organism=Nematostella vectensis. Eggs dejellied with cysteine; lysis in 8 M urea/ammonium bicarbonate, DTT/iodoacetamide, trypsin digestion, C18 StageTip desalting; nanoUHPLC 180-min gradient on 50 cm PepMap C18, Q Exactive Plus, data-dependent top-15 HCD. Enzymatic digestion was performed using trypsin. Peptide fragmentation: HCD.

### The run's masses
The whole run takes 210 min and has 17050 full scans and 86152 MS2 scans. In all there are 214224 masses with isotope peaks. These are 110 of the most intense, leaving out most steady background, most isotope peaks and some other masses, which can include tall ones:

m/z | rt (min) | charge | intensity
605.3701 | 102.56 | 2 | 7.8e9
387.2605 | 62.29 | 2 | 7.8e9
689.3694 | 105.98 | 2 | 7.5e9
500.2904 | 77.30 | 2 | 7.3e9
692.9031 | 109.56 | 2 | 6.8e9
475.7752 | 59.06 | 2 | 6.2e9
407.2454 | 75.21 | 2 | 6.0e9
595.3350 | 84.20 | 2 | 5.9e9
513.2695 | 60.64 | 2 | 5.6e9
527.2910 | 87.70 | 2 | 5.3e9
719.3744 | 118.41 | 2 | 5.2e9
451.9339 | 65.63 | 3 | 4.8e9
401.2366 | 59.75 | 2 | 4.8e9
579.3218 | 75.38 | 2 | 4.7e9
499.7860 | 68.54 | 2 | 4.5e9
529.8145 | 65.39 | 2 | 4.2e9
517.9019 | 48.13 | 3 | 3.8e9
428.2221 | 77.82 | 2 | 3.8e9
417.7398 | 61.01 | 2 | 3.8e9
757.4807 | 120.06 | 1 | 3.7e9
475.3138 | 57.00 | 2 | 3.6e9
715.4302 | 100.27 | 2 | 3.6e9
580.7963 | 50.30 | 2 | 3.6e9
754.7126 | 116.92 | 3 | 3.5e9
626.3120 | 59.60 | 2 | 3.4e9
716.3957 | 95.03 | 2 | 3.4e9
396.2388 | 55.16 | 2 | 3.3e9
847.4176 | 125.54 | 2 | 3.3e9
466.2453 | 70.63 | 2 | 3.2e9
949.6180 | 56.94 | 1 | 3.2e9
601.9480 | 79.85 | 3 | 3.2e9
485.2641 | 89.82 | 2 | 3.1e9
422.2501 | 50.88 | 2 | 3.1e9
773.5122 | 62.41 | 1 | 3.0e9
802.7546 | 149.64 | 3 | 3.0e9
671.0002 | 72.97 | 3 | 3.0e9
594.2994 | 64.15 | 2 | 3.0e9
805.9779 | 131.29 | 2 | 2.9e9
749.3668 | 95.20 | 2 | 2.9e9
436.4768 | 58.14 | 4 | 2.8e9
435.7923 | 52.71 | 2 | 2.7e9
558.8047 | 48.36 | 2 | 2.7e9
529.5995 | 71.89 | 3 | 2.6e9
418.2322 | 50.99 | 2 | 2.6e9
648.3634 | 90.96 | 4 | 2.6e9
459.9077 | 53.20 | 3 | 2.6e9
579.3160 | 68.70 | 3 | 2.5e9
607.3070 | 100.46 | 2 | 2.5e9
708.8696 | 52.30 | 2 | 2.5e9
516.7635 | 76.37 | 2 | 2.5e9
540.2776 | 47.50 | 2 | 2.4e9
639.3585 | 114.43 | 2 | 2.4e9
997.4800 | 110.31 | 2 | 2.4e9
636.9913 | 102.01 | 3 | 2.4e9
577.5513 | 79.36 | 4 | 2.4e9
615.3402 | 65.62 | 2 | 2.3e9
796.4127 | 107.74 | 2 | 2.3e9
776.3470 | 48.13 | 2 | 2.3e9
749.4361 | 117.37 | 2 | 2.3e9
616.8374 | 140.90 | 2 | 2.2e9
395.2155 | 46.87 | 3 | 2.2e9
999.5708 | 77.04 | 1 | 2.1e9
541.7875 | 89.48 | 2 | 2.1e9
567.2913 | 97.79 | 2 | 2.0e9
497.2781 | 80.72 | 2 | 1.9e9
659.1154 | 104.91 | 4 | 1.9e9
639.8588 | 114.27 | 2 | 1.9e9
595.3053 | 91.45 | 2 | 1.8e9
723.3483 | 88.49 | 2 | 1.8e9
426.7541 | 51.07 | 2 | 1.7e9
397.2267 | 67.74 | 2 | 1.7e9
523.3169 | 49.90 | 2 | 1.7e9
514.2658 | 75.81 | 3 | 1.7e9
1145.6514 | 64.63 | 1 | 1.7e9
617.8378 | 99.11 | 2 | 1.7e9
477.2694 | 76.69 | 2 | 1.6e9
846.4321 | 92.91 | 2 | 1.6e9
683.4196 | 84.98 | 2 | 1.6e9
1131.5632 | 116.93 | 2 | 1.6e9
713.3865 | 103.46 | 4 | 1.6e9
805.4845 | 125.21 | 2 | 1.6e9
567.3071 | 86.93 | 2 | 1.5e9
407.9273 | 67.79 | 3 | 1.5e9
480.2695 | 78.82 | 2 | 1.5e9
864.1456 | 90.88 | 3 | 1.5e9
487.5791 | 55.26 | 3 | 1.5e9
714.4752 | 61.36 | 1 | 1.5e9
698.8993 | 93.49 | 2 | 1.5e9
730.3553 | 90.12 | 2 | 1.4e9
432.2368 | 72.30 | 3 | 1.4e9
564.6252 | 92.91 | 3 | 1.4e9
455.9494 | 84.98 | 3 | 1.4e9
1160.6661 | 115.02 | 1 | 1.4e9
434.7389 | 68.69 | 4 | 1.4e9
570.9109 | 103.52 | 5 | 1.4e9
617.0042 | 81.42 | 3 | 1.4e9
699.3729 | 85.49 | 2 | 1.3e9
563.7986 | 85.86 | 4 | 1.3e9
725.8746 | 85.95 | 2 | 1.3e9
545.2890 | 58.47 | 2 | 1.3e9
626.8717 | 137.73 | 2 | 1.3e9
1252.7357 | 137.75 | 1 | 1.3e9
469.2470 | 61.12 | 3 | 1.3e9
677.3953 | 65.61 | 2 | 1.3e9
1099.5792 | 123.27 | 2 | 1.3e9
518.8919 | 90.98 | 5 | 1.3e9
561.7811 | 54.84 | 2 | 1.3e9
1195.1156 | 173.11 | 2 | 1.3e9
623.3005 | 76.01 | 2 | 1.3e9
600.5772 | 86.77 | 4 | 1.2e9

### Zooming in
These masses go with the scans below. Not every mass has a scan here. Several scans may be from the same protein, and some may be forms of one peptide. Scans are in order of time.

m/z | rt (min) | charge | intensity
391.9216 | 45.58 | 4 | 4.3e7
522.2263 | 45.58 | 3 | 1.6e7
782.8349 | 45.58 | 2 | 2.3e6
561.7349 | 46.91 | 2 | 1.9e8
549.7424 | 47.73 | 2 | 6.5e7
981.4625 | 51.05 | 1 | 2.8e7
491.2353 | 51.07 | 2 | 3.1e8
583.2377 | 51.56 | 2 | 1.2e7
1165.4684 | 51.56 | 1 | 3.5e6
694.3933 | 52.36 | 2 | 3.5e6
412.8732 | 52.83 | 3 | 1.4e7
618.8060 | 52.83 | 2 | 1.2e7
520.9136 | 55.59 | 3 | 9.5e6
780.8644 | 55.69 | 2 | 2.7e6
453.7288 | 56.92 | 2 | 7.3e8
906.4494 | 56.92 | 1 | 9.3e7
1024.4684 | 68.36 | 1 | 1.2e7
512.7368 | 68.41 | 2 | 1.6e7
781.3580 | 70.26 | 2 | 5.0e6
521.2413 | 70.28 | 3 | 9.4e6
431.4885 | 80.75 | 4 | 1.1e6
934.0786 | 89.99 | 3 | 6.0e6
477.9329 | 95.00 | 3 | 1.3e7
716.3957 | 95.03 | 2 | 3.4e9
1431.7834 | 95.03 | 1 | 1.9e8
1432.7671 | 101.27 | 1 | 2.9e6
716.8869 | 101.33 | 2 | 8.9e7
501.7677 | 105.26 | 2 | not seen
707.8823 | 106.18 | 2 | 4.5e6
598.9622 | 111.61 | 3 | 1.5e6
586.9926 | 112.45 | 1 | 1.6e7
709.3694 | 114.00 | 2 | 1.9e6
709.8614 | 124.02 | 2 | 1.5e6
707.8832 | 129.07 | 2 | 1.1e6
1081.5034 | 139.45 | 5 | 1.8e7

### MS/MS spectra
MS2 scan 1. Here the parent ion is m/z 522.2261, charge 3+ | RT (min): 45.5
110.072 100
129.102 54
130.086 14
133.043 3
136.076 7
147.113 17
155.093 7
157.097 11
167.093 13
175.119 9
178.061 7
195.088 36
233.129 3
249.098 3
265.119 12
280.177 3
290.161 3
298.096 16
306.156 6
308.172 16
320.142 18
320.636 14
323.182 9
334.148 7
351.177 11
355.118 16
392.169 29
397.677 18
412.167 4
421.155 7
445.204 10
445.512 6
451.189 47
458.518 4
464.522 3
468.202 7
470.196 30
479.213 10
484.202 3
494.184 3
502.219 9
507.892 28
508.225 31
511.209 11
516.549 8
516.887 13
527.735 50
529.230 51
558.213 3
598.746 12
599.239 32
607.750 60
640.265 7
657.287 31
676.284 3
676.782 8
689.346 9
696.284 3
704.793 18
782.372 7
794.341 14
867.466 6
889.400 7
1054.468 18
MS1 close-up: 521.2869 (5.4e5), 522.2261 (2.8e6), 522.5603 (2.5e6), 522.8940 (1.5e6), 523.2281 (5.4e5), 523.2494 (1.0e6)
Assignments:
immonium H	110.072
a1	129.102
immonium C(cam)	133.043
immonium Y	136.076
b1	157.097
int. GH-CO	167.093
y1	175.119
int. GH	195.088
y4 2+	265.119
int. HC[+57.0215]	298.096
y5-NH3 2+	320.636
a3	323.182
b3	351.177
int. GHC[+57.0215]	355.118
y3	392.169
y6 2+	397.677
int. C[+57.0215]PY	421.155
y10 3+	451.189
y11 3+	470.196
y7 2+	479.213
b4	511.209
parent-NH3 3+	516.549
parent-NH3 3+ iso1	516.887
y8 2+	527.735
y4	529.230
int. HC[+57.0215]PY	558.213
y9-NH3 2+	599.239
y9 2+	607.750
y5-NH3	640.265
y5	657.287
y10 2+	676.284
y11-NH3 2+	696.284
y11 2+	704.793
y6	794.341
y8	1054.468
Shortlist:
- [+43.0058]-LGHC[+57.0215]PYHQHGC[+57.0215]R (very likely)

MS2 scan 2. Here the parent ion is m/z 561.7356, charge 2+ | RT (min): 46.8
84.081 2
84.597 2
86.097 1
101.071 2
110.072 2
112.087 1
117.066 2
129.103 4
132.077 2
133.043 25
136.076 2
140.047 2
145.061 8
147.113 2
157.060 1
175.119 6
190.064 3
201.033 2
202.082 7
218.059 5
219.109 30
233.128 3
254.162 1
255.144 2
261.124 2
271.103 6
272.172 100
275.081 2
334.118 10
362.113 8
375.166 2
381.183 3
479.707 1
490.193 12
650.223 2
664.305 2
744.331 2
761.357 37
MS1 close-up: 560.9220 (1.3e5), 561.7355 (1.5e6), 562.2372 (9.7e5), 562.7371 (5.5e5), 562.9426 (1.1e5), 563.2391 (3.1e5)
Assignments:
immonium R-NH3	112.087
a2	117.066
immonium C(cam)	133.043
immonium Y	136.076
b2	145.061
y1	175.119
int. GC[+57.0215]-CO	190.064
b3	202.082
int. GC[+57.0215]	218.059
int. PY-CO	233.128
y2-H2O	254.162
y2-NH3	255.144
int. PY	261.124
y2	272.172
int. GGC[+57.0215]	275.081
a4	334.118
b4	362.113
int. PYN	375.166
y6 2+	381.183
int. PYND	490.193
y5	664.305
y6-NH3	744.331
y6	761.357
Shortlist:
- SGGC[+57.0215]PYNDPR (near certain)

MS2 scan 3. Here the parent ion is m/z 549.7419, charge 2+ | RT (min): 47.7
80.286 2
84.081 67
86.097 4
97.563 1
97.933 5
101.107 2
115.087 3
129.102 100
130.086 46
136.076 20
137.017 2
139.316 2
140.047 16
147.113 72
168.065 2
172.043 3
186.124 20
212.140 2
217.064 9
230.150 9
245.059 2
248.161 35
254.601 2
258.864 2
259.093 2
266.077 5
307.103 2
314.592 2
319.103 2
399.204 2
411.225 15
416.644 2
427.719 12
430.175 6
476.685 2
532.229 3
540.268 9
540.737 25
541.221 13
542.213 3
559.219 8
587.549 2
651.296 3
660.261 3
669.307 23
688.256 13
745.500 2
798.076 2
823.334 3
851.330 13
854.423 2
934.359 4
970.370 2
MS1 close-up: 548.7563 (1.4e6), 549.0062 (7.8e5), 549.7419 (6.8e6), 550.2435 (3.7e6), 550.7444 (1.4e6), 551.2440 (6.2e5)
Assignments:
immonium K-NH3	84.081
immonium K	101.107
y1-H2O	129.102
y1-NH3	130.086
immonium Y	136.076
y1	147.113
int. GK	186.124
a2	217.064
y2-H2O	230.150
b2	245.059
y2	248.161
int. EE	259.093
y6 2+	399.204
y3	411.225
y7 2+	427.719
b4	430.175
b8 2+	476.685
y4	540.268
parent-H2O 2+	540.737
parent-NH3 2+	541.221
b5	559.219
y5-H2O	651.296
a6	660.261
y5	669.307
b6	688.256
a7	823.334
b7	851.330
y7	854.423
b8-H2O	934.359
Shortlist:
- C[+39.9949]TGKEEYTK (likely)

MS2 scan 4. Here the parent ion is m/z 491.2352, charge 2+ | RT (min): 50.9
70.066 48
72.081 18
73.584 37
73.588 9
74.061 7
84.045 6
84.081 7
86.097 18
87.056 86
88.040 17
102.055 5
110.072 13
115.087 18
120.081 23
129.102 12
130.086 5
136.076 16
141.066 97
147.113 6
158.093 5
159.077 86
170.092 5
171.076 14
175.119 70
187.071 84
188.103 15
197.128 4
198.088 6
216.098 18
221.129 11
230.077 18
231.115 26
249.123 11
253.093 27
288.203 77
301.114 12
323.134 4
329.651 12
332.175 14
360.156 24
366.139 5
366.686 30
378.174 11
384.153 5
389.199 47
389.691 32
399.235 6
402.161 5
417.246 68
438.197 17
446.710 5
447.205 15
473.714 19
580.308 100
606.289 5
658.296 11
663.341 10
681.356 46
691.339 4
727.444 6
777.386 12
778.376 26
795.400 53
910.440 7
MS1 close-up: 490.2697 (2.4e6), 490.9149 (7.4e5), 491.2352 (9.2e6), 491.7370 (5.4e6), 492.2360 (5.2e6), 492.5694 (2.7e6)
Assignments:
immonium T	74.061
immonium E-H2O	84.045
immonium L/I	86.097
immonium N	87.056
immonium D	88.040
immonium E	102.055
immonium Y	136.076
y1-NH3	158.093
a2	159.077
y1	175.119
b2	187.071
int. NT-CO	188.103
int. NT-H2O	198.088
int. NT	216.098
int. DN	230.077
y2	288.203
b3	301.114
y5-H2O 2+	332.175
b4-H2O	384.153
y6-H2O 2+	389.199
y6-NH3 2+	389.691
y3-H2O	399.235
b4	402.161
y3	417.246
y7-H2O 2+	446.710
y7-NH3 2+	447.205
y4	580.308
y5-H2O	663.341
y5	681.356
y6-H2O	777.386
y6-NH3	778.376
y6	795.400
Shortlist:
- ADNTYELR (near certain)

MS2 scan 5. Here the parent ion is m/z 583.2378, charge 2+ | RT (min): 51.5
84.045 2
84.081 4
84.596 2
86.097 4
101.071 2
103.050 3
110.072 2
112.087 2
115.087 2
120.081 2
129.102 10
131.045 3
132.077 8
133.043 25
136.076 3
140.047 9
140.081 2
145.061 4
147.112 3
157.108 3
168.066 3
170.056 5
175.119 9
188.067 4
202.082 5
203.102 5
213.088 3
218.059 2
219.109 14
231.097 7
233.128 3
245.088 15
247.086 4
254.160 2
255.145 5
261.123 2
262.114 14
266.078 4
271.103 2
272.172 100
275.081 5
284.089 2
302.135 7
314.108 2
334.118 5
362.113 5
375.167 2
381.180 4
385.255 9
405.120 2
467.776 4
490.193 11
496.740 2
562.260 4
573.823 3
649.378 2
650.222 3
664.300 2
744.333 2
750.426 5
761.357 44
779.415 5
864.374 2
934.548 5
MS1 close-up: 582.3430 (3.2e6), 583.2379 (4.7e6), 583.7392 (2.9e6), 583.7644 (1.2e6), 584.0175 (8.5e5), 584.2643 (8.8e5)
Compared with scan 2, this peptide measures about 43.00 Da heavier. The peaks in common include scan 2's y1, y2, y5, y6 and y6 2+. Shifted by that mass: scan 2's b2 to 188.067, b3 to 245.088, b4 to 405.120.
Assignments:
a1	103.050
immonium R-NH3	112.087
b1	131.045
immonium C(cam)	133.043
immonium Y	136.076
y1-H2O	157.108
b2-H2O	170.056
y1	175.119
b2	188.067
int. DP	213.088
int. GC[+57.0215]	218.059
int. PY-CO	233.128
b3	245.088
y2-H2O	254.160
y2-NH3	255.145
int. PY	261.123
y2	272.172
int. GGC[+57.0215]	275.081
int. PYN	375.167
y6 2+	381.180
b4	405.120
int. PYND	490.193
y5	664.300
y6-NH3	744.333
y6	761.357
Shortlist:
- [+43.0058]-SGGC[+57.0215]PYNDPR (very likely)

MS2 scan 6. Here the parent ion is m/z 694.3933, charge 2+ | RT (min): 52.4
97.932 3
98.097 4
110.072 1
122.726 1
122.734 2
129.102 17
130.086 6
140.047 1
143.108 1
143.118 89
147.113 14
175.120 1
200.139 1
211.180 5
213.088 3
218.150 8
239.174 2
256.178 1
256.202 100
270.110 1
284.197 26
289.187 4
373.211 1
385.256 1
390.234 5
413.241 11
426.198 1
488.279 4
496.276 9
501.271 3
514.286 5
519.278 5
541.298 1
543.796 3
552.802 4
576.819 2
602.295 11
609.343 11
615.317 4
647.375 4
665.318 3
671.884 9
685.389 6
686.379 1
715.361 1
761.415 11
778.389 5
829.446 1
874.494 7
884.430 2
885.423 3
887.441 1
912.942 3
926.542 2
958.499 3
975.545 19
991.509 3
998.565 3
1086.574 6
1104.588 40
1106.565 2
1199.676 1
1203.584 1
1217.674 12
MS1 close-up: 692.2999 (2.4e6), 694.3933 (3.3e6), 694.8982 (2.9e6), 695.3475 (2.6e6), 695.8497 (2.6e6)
Assignments:
y1-H2O	129.102
y1-NH3	130.086
a1	143.118
y1	147.113
y2-H2O	200.139
y2	218.150
a2	256.202
b2	284.197
y3	289.187
y4-NH3	373.211
y4	390.234
b3	413.241
y9 2+	488.279
b4-H2O	496.276
y5-H2O	501.271
b4	514.286
y5	519.278
b9-H2O 2+	541.298
y10-H2O 2+	543.796
y10 2+	552.802
b10-H2O 2+	576.819
y11 2+	609.343
y6	647.375
parent-H2O 2+	685.389
y7	761.415
y8	874.494
y9	975.545
b8	998.565
y10-H2O	1086.574
y10	1104.588
y11-H2O	1199.676
y11	1217.674
Shortlist:
- [+57.0215]-LLETINKETAAK (likely)

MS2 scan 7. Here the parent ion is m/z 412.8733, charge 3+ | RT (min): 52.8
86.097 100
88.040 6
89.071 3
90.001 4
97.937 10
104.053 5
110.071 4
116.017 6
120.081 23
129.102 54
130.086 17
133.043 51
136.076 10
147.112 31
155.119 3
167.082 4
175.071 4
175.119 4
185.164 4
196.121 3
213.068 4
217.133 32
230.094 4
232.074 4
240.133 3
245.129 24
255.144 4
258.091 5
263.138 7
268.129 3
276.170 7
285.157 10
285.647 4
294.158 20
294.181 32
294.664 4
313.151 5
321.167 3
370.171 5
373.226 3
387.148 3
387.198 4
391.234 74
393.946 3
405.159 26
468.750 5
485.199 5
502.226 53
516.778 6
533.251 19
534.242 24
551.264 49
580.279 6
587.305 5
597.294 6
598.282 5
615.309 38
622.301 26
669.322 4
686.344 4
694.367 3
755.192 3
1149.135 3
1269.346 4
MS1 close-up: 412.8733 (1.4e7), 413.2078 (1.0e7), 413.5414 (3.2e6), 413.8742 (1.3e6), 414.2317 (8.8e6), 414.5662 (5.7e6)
Assignments:
immonium L/I	86.097
a1	88.040
immonium F	120.081
y1-H2O	129.102
y1-NH3	130.086
immonium C(cam)	133.043
y1	147.112
a2	175.071
y3 2+	196.121
int. PF-CO	217.133
int. C[+57.0215]P-CO	230.094
int. AC[+57.0215]	232.074
int. PF	245.129
int. C[+57.0215]P	258.091
y2-H2O	276.170
int. GNL	285.157
y2	294.181
b3-H2O	313.151
b4-H2O	370.171
int. SKGN	387.198
y3	391.234
int. C[+57.0215]PF	405.159
b5-NH3	485.199
b5	502.226
y4-H2O	533.251
y4-NH3	534.242
y4	551.264
b6-H2O	597.294
b6-NH3	598.282
b6	615.309
y5	622.301
b7-NH3	669.322
b7	686.344
Shortlist:
- DSKGNLAC[+57.0215]PFK (near certain)

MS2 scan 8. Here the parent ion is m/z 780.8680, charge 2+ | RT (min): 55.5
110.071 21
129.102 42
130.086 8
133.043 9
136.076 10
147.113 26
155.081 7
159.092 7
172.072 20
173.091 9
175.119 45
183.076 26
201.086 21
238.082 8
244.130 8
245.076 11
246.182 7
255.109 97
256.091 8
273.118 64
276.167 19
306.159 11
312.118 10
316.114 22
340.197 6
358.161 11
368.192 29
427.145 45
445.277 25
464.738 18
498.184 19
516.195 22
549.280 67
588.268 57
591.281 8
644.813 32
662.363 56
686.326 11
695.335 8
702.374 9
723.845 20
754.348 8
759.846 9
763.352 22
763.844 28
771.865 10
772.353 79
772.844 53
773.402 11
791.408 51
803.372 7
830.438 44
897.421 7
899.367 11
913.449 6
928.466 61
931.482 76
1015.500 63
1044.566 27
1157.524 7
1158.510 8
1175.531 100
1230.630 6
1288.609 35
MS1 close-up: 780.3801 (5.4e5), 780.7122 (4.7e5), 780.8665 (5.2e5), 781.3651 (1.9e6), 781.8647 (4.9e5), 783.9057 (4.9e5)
Assignments:
immonium H	110.071
immonium C(cam)	133.043
b2	172.072
y1	175.119
int. GSV	244.130
b3-H2O	255.109
b3-NH3	256.091
b3	273.118
y2	306.159
b4-H2O	368.192
y8 2+	464.738
y5	549.280
y10 2+	588.268
y11 2+	644.813
y6	662.363
y12-H2O 2+	686.326
y12 2+	695.335
y13 2+	723.845
parent-H2O 2+	771.865
parent-NH3 2+	772.353
y7-H2O	773.402
y7	791.408
b8	899.367
y8	928.466
y9	1015.500
y10-H2O	1157.524
y10-NH3	1158.510
y10	1175.531
y11	1288.609
Shortlist:
- NGTIC[+57.0215]SHELGSVMR (near certain)

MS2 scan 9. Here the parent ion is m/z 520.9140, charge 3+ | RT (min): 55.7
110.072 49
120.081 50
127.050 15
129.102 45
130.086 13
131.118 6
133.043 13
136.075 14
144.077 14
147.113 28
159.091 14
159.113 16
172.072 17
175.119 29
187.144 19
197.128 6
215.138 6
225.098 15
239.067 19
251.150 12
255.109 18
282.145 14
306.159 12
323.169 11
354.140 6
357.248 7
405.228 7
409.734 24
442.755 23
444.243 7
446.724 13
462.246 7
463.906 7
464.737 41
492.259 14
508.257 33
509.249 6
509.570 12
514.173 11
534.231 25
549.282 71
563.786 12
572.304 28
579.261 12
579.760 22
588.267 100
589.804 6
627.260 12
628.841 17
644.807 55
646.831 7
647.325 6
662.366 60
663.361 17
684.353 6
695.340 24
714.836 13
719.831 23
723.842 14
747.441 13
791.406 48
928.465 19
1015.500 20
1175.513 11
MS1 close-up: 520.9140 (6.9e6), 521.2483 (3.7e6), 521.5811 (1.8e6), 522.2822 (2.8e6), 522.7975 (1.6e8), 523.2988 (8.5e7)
Same neutral mass as scan 8, at another charge and at about the same time. The peaks in common include scan 8's y7, y8, y8 2+, y9, y10 2+, y11 2+, y12 2+ and y13 2+.
Assignments:
immonium H	110.072
immonium C(cam)	133.043
a2	144.077
b2	172.072
y1	175.119
int. TI-CO	187.144
int. TI-H2O	197.128
int. TI	215.138
int. SH	225.098
b3-H2O	255.109
y2	306.159
y6-NH3 2+	323.169
int. SHE	354.140
y3	405.228
y8 2+	464.737
y4	492.259
y9 2+	508.257
int. C[+57.0215]SHE	514.173
y5	549.282
y10-H2O 2+	579.261
y10-NH3 2+	579.760
y10 2+	588.267
y11 2+	644.807
y6	662.366
y12 2+	695.340
y13-H2O 2+	714.836
y13 2+	723.842
y7	791.406
y8	928.465
y9	1015.500
Shortlist:
- NGTIC[+57.0215]SHELGSVMR (near certain)

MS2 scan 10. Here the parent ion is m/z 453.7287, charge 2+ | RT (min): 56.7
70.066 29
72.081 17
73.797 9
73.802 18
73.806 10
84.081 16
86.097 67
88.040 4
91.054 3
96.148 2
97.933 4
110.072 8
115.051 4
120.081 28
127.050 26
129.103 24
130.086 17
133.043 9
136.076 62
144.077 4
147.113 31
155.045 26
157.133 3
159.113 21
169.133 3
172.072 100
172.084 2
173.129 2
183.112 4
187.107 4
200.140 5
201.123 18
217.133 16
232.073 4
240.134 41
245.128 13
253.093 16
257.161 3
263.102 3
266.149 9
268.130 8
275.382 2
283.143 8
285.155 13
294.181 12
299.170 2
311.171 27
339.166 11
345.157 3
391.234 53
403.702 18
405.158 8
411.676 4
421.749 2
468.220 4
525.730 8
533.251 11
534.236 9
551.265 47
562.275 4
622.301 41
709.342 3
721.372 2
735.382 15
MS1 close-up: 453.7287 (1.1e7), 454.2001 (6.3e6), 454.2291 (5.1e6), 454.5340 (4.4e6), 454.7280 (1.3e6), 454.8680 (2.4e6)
Against scan 7, the neutral mass is about 330.16 Da lighter. Shared peaks include that scan's y1, y2, y3, y4 and y5. Shifted by that mass: that scan's b5 to 172.072 (b2 here), b6 to 285.155 (b3 here).
Assignments:
immonium P	70.066
immonium K-NH3	84.081
immonium L/I	86.097
immonium F	120.081
y1-H2O	129.103
y1-NH3	130.086
immonium C(cam)	133.043
a2	144.077
y1	147.113
b2-NH3	155.045
b2	172.072
int. PF-CO	217.133
int. AC[+57.0215]	232.073
int. PF	245.128
a3	257.161
b3-NH3	268.130
b3	285.155
y2	294.181
int. NLA	299.170
b4-NH3	339.166
int. LAC[+57.0215]	345.157
y3	391.234
int. C[+57.0215]PF	405.158
y4-H2O	533.251
y4-NH3	534.236
y4	551.265
y5	622.301
y6	735.382
Shortlist:
- GNLAC[+57.0215]PFK (near certain)

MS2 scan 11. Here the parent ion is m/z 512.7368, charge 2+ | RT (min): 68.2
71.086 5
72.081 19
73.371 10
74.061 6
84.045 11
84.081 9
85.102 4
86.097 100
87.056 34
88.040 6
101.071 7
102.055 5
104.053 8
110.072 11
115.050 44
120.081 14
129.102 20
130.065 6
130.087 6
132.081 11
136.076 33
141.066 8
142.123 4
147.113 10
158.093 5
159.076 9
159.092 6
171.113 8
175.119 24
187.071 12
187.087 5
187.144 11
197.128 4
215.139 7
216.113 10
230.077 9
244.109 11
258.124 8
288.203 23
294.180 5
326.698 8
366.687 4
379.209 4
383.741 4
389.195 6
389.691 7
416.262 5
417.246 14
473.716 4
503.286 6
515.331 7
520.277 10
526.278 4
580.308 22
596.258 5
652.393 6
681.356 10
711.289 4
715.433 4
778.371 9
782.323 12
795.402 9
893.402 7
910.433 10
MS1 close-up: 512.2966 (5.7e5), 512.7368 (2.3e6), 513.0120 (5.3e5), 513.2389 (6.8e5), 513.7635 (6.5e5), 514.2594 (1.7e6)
Against scan 4, the neutral mass is about 43.00 Da heavier. Recurring here: that scan's y1, y2, y3, y4, y5 and y6. Moved by the same mass: scan 4's b2 to 230.077.
Assignments:
immonium T	74.061
immonium E-H2O	84.045
immonium L/I	86.097
a1	87.056
immonium D	88.040
immonium E	102.055
b1	115.050
immonium Y	136.076
y1-NH3	158.093
y1	175.119
b2	230.077
y2	288.203
y6-H2O 2+	389.195
y6-NH3 2+	389.691
y3	417.246
y4	580.308
y5	681.356
y6-NH3	778.371
y6	795.402
y7-NH3	893.402
y7	910.433
Shortlist:
- [+43.0058]-ADNTYELR (very likely)

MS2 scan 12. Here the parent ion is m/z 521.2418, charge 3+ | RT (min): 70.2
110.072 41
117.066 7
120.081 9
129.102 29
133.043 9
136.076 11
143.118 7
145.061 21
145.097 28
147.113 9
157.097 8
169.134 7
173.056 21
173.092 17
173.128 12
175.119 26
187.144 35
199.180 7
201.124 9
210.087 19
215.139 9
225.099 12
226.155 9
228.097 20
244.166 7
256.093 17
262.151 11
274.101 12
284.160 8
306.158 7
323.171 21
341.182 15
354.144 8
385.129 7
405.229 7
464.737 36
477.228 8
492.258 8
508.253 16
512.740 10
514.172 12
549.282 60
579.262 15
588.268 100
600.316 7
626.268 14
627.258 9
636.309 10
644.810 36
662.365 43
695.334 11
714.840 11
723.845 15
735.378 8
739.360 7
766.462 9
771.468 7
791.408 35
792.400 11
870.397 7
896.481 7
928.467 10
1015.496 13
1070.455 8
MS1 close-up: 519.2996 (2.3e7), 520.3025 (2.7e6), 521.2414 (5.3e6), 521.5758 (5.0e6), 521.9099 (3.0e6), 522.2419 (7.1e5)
Against scan 8, this peptide measures about 0.98 Da heavier. Shared peaks include scan 8's y7, y8, y8 2+, y9, y10 2+, y11 2+, y12 2+ and y13 2+. Shifted by that mass: scan 8's b2 to 173.056, b3 to 274.101.
Assignments:
immonium H	110.072
immonium C(cam)	133.043
a2	145.061
b2	173.056
y1	175.119
int. TI-CO	187.144
int. TI	215.139
int. SH	225.099
b3-H2O	256.093
b3	274.101
y2	306.158
y6-NH3 2+	323.171
int. C[+57.0215]SH	385.129
y3	405.229
y8 2+	464.737
y4	492.258
y9 2+	508.253
int. C[+57.0215]SHE	514.172
y5	549.282
y10-H2O 2+	579.262
y10 2+	588.268
y11 2+	644.810
y6	662.365
y12 2+	695.334
y13-H2O 2+	714.840
y13 2+	723.845
y7	791.408
y8	928.467
y9	1015.496
b10	1070.455
Shortlist:
- N[+0.9840]GTIC[+57.0215]SHELGSVMR (near certain)

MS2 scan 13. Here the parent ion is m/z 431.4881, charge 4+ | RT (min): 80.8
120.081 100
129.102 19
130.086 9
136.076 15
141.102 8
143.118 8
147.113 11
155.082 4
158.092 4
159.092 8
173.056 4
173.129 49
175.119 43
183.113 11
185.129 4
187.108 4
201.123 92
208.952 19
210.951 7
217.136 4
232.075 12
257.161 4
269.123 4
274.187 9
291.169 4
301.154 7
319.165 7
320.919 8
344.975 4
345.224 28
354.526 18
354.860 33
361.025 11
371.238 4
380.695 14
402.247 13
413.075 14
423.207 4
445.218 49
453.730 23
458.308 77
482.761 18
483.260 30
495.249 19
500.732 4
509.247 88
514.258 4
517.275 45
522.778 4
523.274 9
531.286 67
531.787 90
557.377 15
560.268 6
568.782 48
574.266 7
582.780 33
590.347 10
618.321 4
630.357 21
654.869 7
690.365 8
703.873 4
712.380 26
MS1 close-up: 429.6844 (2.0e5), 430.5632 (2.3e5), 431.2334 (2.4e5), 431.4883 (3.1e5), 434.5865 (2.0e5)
Assignments:
immonium F	120.081
y1-NH3	158.092
y1	175.119
y2-NH3	257.161
y2	274.187
y3	345.224
b6 2+	380.695
b7 2+	445.218
y4	458.308
b8-NH3 2+	500.732
b8 2+	509.247
y5	557.377
b9-NH3 2+	574.266
b9 2+	582.780
Shortlist:
- RRENGFEQFVLAVR picked at isotope +2 (near certain)

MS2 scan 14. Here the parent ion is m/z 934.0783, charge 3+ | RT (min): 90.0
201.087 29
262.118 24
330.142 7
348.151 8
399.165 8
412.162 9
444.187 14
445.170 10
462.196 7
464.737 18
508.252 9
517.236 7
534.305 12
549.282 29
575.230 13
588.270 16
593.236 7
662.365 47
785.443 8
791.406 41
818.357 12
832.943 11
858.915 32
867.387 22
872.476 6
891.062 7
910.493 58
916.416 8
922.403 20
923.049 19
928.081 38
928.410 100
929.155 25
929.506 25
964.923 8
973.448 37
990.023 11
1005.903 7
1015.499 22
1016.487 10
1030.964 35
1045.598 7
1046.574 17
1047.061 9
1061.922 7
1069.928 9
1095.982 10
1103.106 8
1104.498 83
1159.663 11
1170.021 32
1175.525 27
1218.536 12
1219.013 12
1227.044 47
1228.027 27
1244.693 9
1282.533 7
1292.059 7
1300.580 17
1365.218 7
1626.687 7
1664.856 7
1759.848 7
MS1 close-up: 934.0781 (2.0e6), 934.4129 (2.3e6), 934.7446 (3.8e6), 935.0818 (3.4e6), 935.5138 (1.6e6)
Against scan 8, the neutral mass is about 1239.49 Da heavier. The peaks in common include that scan's y5, y6, y7, y8 2+, y9, y10 and y10 2+.
Assignments:
b2	201.087
int. FN	262.118
b3-H2O	330.142
b3	348.151
b4-H2O	444.187
b4-NH3	445.170
b4	462.196
y8 2+	464.737
y9 2+	508.252
y5	549.282
b5-H2O	575.230
y10 2+	588.270
b5	593.236
y6	662.365
y7	791.406
y21 3+	818.357
y15 2+	858.915
y22 3+	867.387
y23 3+	891.062
y16 2+	916.416
parent-H2O 3+	928.081
parent-NH3 3+	928.410
y17-NH3 2+	964.923
y17 2+	973.448
y9	1015.499
y18 2+	1030.964
b18 2+	1069.928
y19-NH3 2+	1095.982
y19 2+	1104.498
y20 2+	1170.021
y10	1175.525
y21-NH3 2+	1218.536
y21 2+	1227.044
y22-NH3 2+	1292.059
y22 2+	1300.580
Shortlist:
- EAFNMFDNDRNGTIC[+57.0215]SHELGSVMR (near certain)

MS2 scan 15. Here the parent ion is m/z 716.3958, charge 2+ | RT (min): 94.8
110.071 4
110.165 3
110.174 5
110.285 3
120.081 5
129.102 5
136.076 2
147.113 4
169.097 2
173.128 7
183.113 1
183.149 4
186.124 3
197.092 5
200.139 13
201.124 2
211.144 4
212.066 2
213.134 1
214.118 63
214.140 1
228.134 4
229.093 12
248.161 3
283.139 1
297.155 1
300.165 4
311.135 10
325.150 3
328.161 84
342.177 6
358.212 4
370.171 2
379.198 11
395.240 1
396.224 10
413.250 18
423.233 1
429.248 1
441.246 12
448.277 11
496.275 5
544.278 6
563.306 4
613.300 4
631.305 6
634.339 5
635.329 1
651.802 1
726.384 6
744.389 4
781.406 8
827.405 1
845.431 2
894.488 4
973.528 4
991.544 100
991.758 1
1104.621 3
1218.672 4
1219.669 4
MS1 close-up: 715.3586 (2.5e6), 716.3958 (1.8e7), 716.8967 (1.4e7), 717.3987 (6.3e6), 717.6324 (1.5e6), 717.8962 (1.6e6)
Assignments:
immonium F	120.081
y1-H2O	129.102
y1	147.113
int. SI-CO	173.128
int. SI-H2O	183.113
int. IP-CO	183.149
a2	186.124
b2-NH3	197.092
int. NI-CO	200.139
int. SI	201.124
int. IP	211.144
b2	214.118
int. NI	228.134
int. NN	229.093
y2	248.161
a3	300.165
b3-NH3	311.135
b3	328.161
int. NNI	342.177
int. PIF	358.212
a4	413.250
b4-H2O	423.233
int. PIFA	429.248
b4	441.246
y4	448.277
y9 2+	496.275
int. PIFAD	544.278
y5	563.306
int. PIFADS	631.305
y6	634.339
y7	781.406
y8	894.488
y9-H2O	973.528
y9	991.544
y10	1104.621
y11	1218.672
y11 iso1	1219.669
Shortlist:
- VNNIPIFADSITK (near certain)

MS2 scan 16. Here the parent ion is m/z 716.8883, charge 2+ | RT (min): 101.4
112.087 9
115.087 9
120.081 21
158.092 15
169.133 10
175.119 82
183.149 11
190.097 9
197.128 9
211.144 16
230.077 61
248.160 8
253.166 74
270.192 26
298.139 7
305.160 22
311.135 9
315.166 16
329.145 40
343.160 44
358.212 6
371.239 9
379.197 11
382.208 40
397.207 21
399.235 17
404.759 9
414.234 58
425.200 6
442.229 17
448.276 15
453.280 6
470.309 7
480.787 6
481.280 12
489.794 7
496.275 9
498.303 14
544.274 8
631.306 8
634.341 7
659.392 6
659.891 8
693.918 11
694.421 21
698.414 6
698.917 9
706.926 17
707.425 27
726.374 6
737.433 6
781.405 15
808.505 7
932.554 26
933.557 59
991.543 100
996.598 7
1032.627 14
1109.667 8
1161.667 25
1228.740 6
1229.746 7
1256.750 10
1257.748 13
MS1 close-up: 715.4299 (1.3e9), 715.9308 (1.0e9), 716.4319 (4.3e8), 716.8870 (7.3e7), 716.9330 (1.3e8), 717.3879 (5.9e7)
Relative to scan 15, this peptide measures about 0.98 Da heavier. Recurring here: scan 15's y2, y4, y6, y7, y9 and y9 2+. Shifted by that mass: that scan's b3 to 329.145, b4 to 442.229.
Assignments:
immonium F	120.081
y2	248.160
b3-H2O	311.135
b3	329.145
int. N[+0.9840]NI	343.160
int. PIF	358.212
a4	414.234
b4-NH3	425.200
b4	442.229
y4	448.276
y9 2+	496.275
int. PIFAD	544.274
int. PIFADS	631.306
y6	634.341
y7	781.405
y9	991.543
Shortlist:
- VN[+0.9840]NIPIFADSITK (very likely)
- VNN[+0.9840]IPIFADSITK (long shot)

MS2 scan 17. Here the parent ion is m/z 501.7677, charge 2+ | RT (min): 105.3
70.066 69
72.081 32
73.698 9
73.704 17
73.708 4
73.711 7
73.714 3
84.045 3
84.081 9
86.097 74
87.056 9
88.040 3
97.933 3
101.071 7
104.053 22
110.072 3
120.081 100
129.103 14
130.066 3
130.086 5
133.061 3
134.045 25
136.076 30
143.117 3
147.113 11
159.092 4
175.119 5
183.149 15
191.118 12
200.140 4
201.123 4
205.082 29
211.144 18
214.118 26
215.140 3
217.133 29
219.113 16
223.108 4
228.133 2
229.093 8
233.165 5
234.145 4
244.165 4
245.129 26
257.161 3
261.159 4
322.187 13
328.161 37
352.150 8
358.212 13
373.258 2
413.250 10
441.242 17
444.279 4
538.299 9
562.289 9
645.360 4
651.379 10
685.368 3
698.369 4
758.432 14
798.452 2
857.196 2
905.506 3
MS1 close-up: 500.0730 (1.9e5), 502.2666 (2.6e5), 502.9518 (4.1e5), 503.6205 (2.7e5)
Against scan 15, this peptide measures about 429.26 Da lighter. Shared peaks include scan 15's b2, b3 and b4. Shifted by that mass: scan 15's y5 to 134.045 (y1 here), y6 to 205.082 (y2 here), y7 to 352.150 (y3 here), y9 to 562.289 (y5 here).
Assignments:
immonium P	70.066
immonium V	72.081
immonium L/I	86.097
immonium N	87.056
immonium D	88.040
immonium F	120.081
y1	134.045
int. IP-CO	183.149
int. FA-CO	191.118
int. NI-CO	200.140
y2	205.082
int. IP	211.144
b2	214.118
int. FA	219.113
int. NI	228.133
int. NN	229.093
int. IF-CO	233.165
int. IF	261.159
b3	328.161
y3	352.150
int. PIF	358.212
a4	413.250
b4	441.242
b5	538.299
y5	562.289
b6	651.379
b7	798.452
Shortlist:
- VNNIPIFAD (near certain)

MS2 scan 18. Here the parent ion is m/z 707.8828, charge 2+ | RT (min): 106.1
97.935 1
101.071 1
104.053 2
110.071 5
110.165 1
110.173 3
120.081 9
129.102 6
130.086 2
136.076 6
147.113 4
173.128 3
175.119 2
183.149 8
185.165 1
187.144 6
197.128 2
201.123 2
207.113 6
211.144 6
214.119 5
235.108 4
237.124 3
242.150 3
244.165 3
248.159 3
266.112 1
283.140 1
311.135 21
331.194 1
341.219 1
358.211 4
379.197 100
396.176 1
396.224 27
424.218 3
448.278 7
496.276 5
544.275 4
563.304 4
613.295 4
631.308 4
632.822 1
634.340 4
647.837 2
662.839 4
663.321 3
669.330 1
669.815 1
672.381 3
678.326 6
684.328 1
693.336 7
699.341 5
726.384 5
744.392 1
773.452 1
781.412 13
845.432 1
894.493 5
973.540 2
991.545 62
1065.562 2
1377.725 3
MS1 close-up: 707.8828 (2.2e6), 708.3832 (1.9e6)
Against scan 15, the neutral mass is about 17.03 Da lighter. The peaks in common include scan 15's y1, y2, y4, y5, y6, y8, y9 and y9 2+. Shifted by that mass: scan 15's b3 to 311.135, b4 to 424.218.
Assignments:
immonium F	120.081
y1-H2O	129.102
y1-NH3	130.086
y1	147.113
b2	214.119
y2	248.159
a3	283.140
b3	311.135
int. PIF	358.211
a4	396.224
b4	424.218
y4	448.278
y9 2+	496.276
int. PIFAD	544.275
y5	563.304
int. PIFADS	631.308
y6	634.340
y8	894.493
y9-H2O	973.540
y9	991.545
Shortlist:
- VNN[-17.0265]IPIFADSITK (likely)

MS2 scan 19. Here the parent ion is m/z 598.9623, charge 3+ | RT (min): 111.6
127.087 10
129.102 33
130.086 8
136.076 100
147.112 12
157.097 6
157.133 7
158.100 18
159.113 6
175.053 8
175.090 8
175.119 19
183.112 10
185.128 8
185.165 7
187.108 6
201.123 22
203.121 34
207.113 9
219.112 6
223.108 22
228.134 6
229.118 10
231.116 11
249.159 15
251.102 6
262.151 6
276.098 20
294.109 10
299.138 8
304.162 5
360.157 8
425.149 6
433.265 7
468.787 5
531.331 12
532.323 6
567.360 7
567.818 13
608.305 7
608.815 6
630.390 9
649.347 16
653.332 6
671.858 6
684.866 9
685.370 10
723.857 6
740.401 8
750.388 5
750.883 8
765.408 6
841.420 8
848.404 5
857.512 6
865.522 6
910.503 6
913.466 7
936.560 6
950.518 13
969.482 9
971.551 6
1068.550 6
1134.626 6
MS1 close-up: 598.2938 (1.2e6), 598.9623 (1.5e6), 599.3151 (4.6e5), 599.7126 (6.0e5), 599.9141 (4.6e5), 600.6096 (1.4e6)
Assignments:
immonium Y	136.076
a2	159.113
b2	187.108
y2	304.162
y9 2+	608.305
y6	841.420
y13 2+	848.404
y7	969.482
y8	1068.550
Shortlist:
- VSYTEFVQFFKDRE (near certain)

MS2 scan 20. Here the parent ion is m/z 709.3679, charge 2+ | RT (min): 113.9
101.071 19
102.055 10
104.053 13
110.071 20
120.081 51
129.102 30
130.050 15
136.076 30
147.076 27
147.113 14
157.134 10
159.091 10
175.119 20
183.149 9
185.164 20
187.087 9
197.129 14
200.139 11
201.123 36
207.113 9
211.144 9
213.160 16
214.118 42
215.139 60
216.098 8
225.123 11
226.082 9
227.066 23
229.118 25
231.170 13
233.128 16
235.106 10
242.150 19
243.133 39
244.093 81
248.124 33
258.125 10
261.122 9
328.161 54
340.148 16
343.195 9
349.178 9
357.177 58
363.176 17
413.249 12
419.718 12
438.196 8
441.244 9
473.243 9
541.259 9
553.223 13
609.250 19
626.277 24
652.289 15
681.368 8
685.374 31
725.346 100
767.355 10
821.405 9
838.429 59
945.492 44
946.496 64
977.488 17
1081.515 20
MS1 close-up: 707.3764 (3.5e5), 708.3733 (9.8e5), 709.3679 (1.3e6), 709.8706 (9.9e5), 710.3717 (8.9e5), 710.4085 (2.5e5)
Assignments:
immonium Q	101.071
immonium F	120.081
y1-NH3	130.050
y1	147.076
b2	214.118
y2	248.124
b3	328.161
y3-H2O	343.195
a4	413.249
b4	441.244
y7	767.355
y9	977.488
Shortlist:
- VNNIPIFDGSITQ (near certain)

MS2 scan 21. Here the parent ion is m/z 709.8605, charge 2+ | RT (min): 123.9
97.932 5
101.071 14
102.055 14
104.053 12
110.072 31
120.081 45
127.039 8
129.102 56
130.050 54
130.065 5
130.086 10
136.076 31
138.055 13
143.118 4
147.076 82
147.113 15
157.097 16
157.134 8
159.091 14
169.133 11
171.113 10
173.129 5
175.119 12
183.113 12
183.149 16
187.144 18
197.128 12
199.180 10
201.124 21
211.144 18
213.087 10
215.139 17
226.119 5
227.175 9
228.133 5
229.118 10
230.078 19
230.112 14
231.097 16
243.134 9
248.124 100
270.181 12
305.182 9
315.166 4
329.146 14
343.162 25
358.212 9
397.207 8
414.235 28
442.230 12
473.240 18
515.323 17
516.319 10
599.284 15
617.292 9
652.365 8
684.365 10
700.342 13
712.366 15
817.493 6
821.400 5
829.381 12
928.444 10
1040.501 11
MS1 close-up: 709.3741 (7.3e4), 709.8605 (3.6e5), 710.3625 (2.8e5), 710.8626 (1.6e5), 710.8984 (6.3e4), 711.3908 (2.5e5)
Assignments:
immonium Q	101.071
immonium F	120.081
y1-NH3	130.050
y1	147.076
y2-H2O	230.112
y2-NH3	231.097
y2	248.124
b3	329.146
int. NN[+0.9840]I	343.162
int. PIF	358.212
a4	414.235
b4	442.230
int. PIFD	473.240
int. PIFDGS	617.292
b6	652.365
b10-H2O	1040.501
Shortlist:
- VNN[+0.9840]IPIFDGSITQ (toss-up)
- VN[+0.9840]NIPIFDGSITQ (toss-up)

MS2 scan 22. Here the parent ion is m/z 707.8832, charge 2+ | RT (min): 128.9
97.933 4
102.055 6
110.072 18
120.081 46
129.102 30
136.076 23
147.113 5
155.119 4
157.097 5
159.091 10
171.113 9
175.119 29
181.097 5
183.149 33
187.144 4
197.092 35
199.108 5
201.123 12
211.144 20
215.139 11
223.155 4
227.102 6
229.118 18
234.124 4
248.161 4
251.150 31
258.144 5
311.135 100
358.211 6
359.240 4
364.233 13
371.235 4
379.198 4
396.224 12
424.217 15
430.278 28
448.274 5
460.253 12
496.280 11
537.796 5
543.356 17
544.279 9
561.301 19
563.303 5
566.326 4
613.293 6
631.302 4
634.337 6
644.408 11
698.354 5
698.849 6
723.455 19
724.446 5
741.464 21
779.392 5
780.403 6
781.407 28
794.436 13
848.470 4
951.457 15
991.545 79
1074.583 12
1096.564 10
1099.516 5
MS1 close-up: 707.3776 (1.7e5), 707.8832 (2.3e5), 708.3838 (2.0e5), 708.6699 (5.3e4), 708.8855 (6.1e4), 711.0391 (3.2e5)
Compared with scan 15, this peptide measures about 17.03 Da lighter. Recurring here: scan 15's y1, y2, y4, y5, y6, y7, y9 and y9 2+. Moved by the same mass: that scan's b2 to 197.092, b3 to 311.135, b4 to 424.217.
Assignments:
immonium F	120.081
y1-H2O	129.102
y1	147.113
b2	197.092
y2	248.161
b3	311.135
int. PIF	358.211
a4	396.224
b4	424.217
y4	448.274
y9 2+	496.280
int. PIFAD	544.279
y5	563.303
y6	634.337
y7	781.407
y9	991.545
Shortlist:
- VN[-17.0265]NIPIFADSITK (likely)
- VNN[-17.0265]IPIFADSITK (long shot)

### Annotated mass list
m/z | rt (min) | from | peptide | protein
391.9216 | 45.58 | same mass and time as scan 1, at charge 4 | [+43.0058]-LGHC[+57.0215]PYHQHGC[+57.0215]R | Uncharacterized protein (A7T1D0)
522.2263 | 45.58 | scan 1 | [+43.0058]-LGHC[+57.0215]PYHQHGC[+57.0215]R | Uncharacterized protein (A7T1D0)
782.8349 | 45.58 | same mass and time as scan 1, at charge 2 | [+43.0058]-LGHC[+57.0215]PYHQHGC[+57.0215]R | Uncharacterized protein (A7T1D0)
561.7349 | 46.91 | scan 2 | SGGC[+57.0215]PYNDPR | Uncharacterized protein (A7T1D0)
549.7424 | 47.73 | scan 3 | C[+39.9949]TGKEEYTK (uncertain) | Uncharacterized protein (A7T1D0), if the peptide is right
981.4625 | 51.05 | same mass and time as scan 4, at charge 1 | ADNTYELR | Uncharacterized protein (A7T1D0)
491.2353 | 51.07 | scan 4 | ADNTYELR | Uncharacterized protein (A7T1D0)
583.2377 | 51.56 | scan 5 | [+43.0058]-SGGC[+57.0215]PYNDPR | Uncharacterized protein (A7T1D0)
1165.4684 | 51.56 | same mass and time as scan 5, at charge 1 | [+43.0058]-SGGC[+57.0215]PYNDPR | Uncharacterized protein (A7T1D0)
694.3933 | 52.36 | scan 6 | [+57.0215]-LLETINKETAAK (uncertain) | Uncharacterized protein (A7T1D0), if the peptide is right
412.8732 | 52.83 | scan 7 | DSKGNLAC[+57.0215]PFK | Uncharacterized protein (A7T1D0)
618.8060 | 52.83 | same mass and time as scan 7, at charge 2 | DSKGNLAC[+57.0215]PFK | Uncharacterized protein (A7T1D0)
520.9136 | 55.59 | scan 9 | NGTIC[+57.0215]SHELGSVMR | EF-hand domain-containing protein (A7RPP0)
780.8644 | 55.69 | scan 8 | NGTIC[+57.0215]SHELGSVMR | EF-hand domain-containing protein (A7RPP0)
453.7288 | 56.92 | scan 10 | GNLAC[+57.0215]PFK | Uncharacterized protein (A7T1D0)
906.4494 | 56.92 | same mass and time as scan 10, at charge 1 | GNLAC[+57.0215]PFK | Uncharacterized protein (A7T1D0)
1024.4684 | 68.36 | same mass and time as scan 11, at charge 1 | [+43.0058]-ADNTYELR | Uncharacterized protein (A7T1D0)
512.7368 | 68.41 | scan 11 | [+43.0058]-ADNTYELR | Uncharacterized protein (A7T1D0)
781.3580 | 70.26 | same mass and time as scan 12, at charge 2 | N[+0.9840]GTIC[+57.0215]SHELGSVMR | EF-hand domain-containing protein (A7RPP0)
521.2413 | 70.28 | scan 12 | N[+0.9840]GTIC[+57.0215]SHELGSVMR | EF-hand domain-containing protein (A7RPP0)
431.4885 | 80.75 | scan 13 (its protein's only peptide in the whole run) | RRENGFEQFVLAVR picked at isotope +2 | Caspase recruitment domain-containing protein (A7RWA1) (rests on one peptide)
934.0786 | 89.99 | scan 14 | EAFNMFDNDRNGTIC[+57.0215]SHELGSVMR | EF-hand domain-containing protein (A7RPP0)
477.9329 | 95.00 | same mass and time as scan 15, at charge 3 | VNNIPIFADSITK | Uncharacterized protein (A7T1D0)
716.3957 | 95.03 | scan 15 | VNNIPIFADSITK | Uncharacterized protein (A7T1D0)
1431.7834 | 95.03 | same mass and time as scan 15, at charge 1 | VNNIPIFADSITK | Uncharacterized protein (A7T1D0)
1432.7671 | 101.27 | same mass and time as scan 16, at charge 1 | VN[+0.9840]NIPIFADSITK (site uncertain) | Uncharacterized protein (A7T1D0)
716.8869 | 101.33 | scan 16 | VN[+0.9840]NIPIFADSITK (site uncertain) | Uncharacterized protein (A7T1D0)
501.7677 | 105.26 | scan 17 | VNNIPIFAD | Uncharacterized protein (A7T1D0)
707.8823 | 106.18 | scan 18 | VNN[-17.0265]IPIFADSITK (uncertain) | Uncharacterized protein (A7T1D0), if the peptide is right
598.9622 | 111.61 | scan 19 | VSYTEFVQFFKDRE | EF-hand domain-containing protein (A7RPP0)
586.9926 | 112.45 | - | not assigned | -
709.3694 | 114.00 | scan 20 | VNNIPIFDGSITQ | a variant or close relative of Uncharacterized protein (A7T1D0)
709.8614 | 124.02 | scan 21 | VNN[+0.9840]IPIFDGSITQ (site uncertain) | a variant or close relative of Uncharacterized protein (A7T1D0)
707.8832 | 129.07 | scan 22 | VN[-17.0265]NIPIFADSITK (uncertain) | Uncharacterized protein (A7T1D0), if the peptide is right
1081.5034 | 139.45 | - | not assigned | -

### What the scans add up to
- Scans 1, 2, 4, 5, 7, 10, 11, 15, 16, 17, 20 and 21: 8 peptides of Uncharacterized protein (NEMVEDRAFT_v1g248489, A7T1D0) or of its close relatives. Scans 3, 6, 18 and 22 may belong here too.
- Scans 8, 9, 12, 14 and 19: 3 peptides of EF-hand domain-containing protein (NEMVEDRAFT_v1g236522, A7RPP0). These scans cover residues 15-38 and 135-148 of its 148 residues.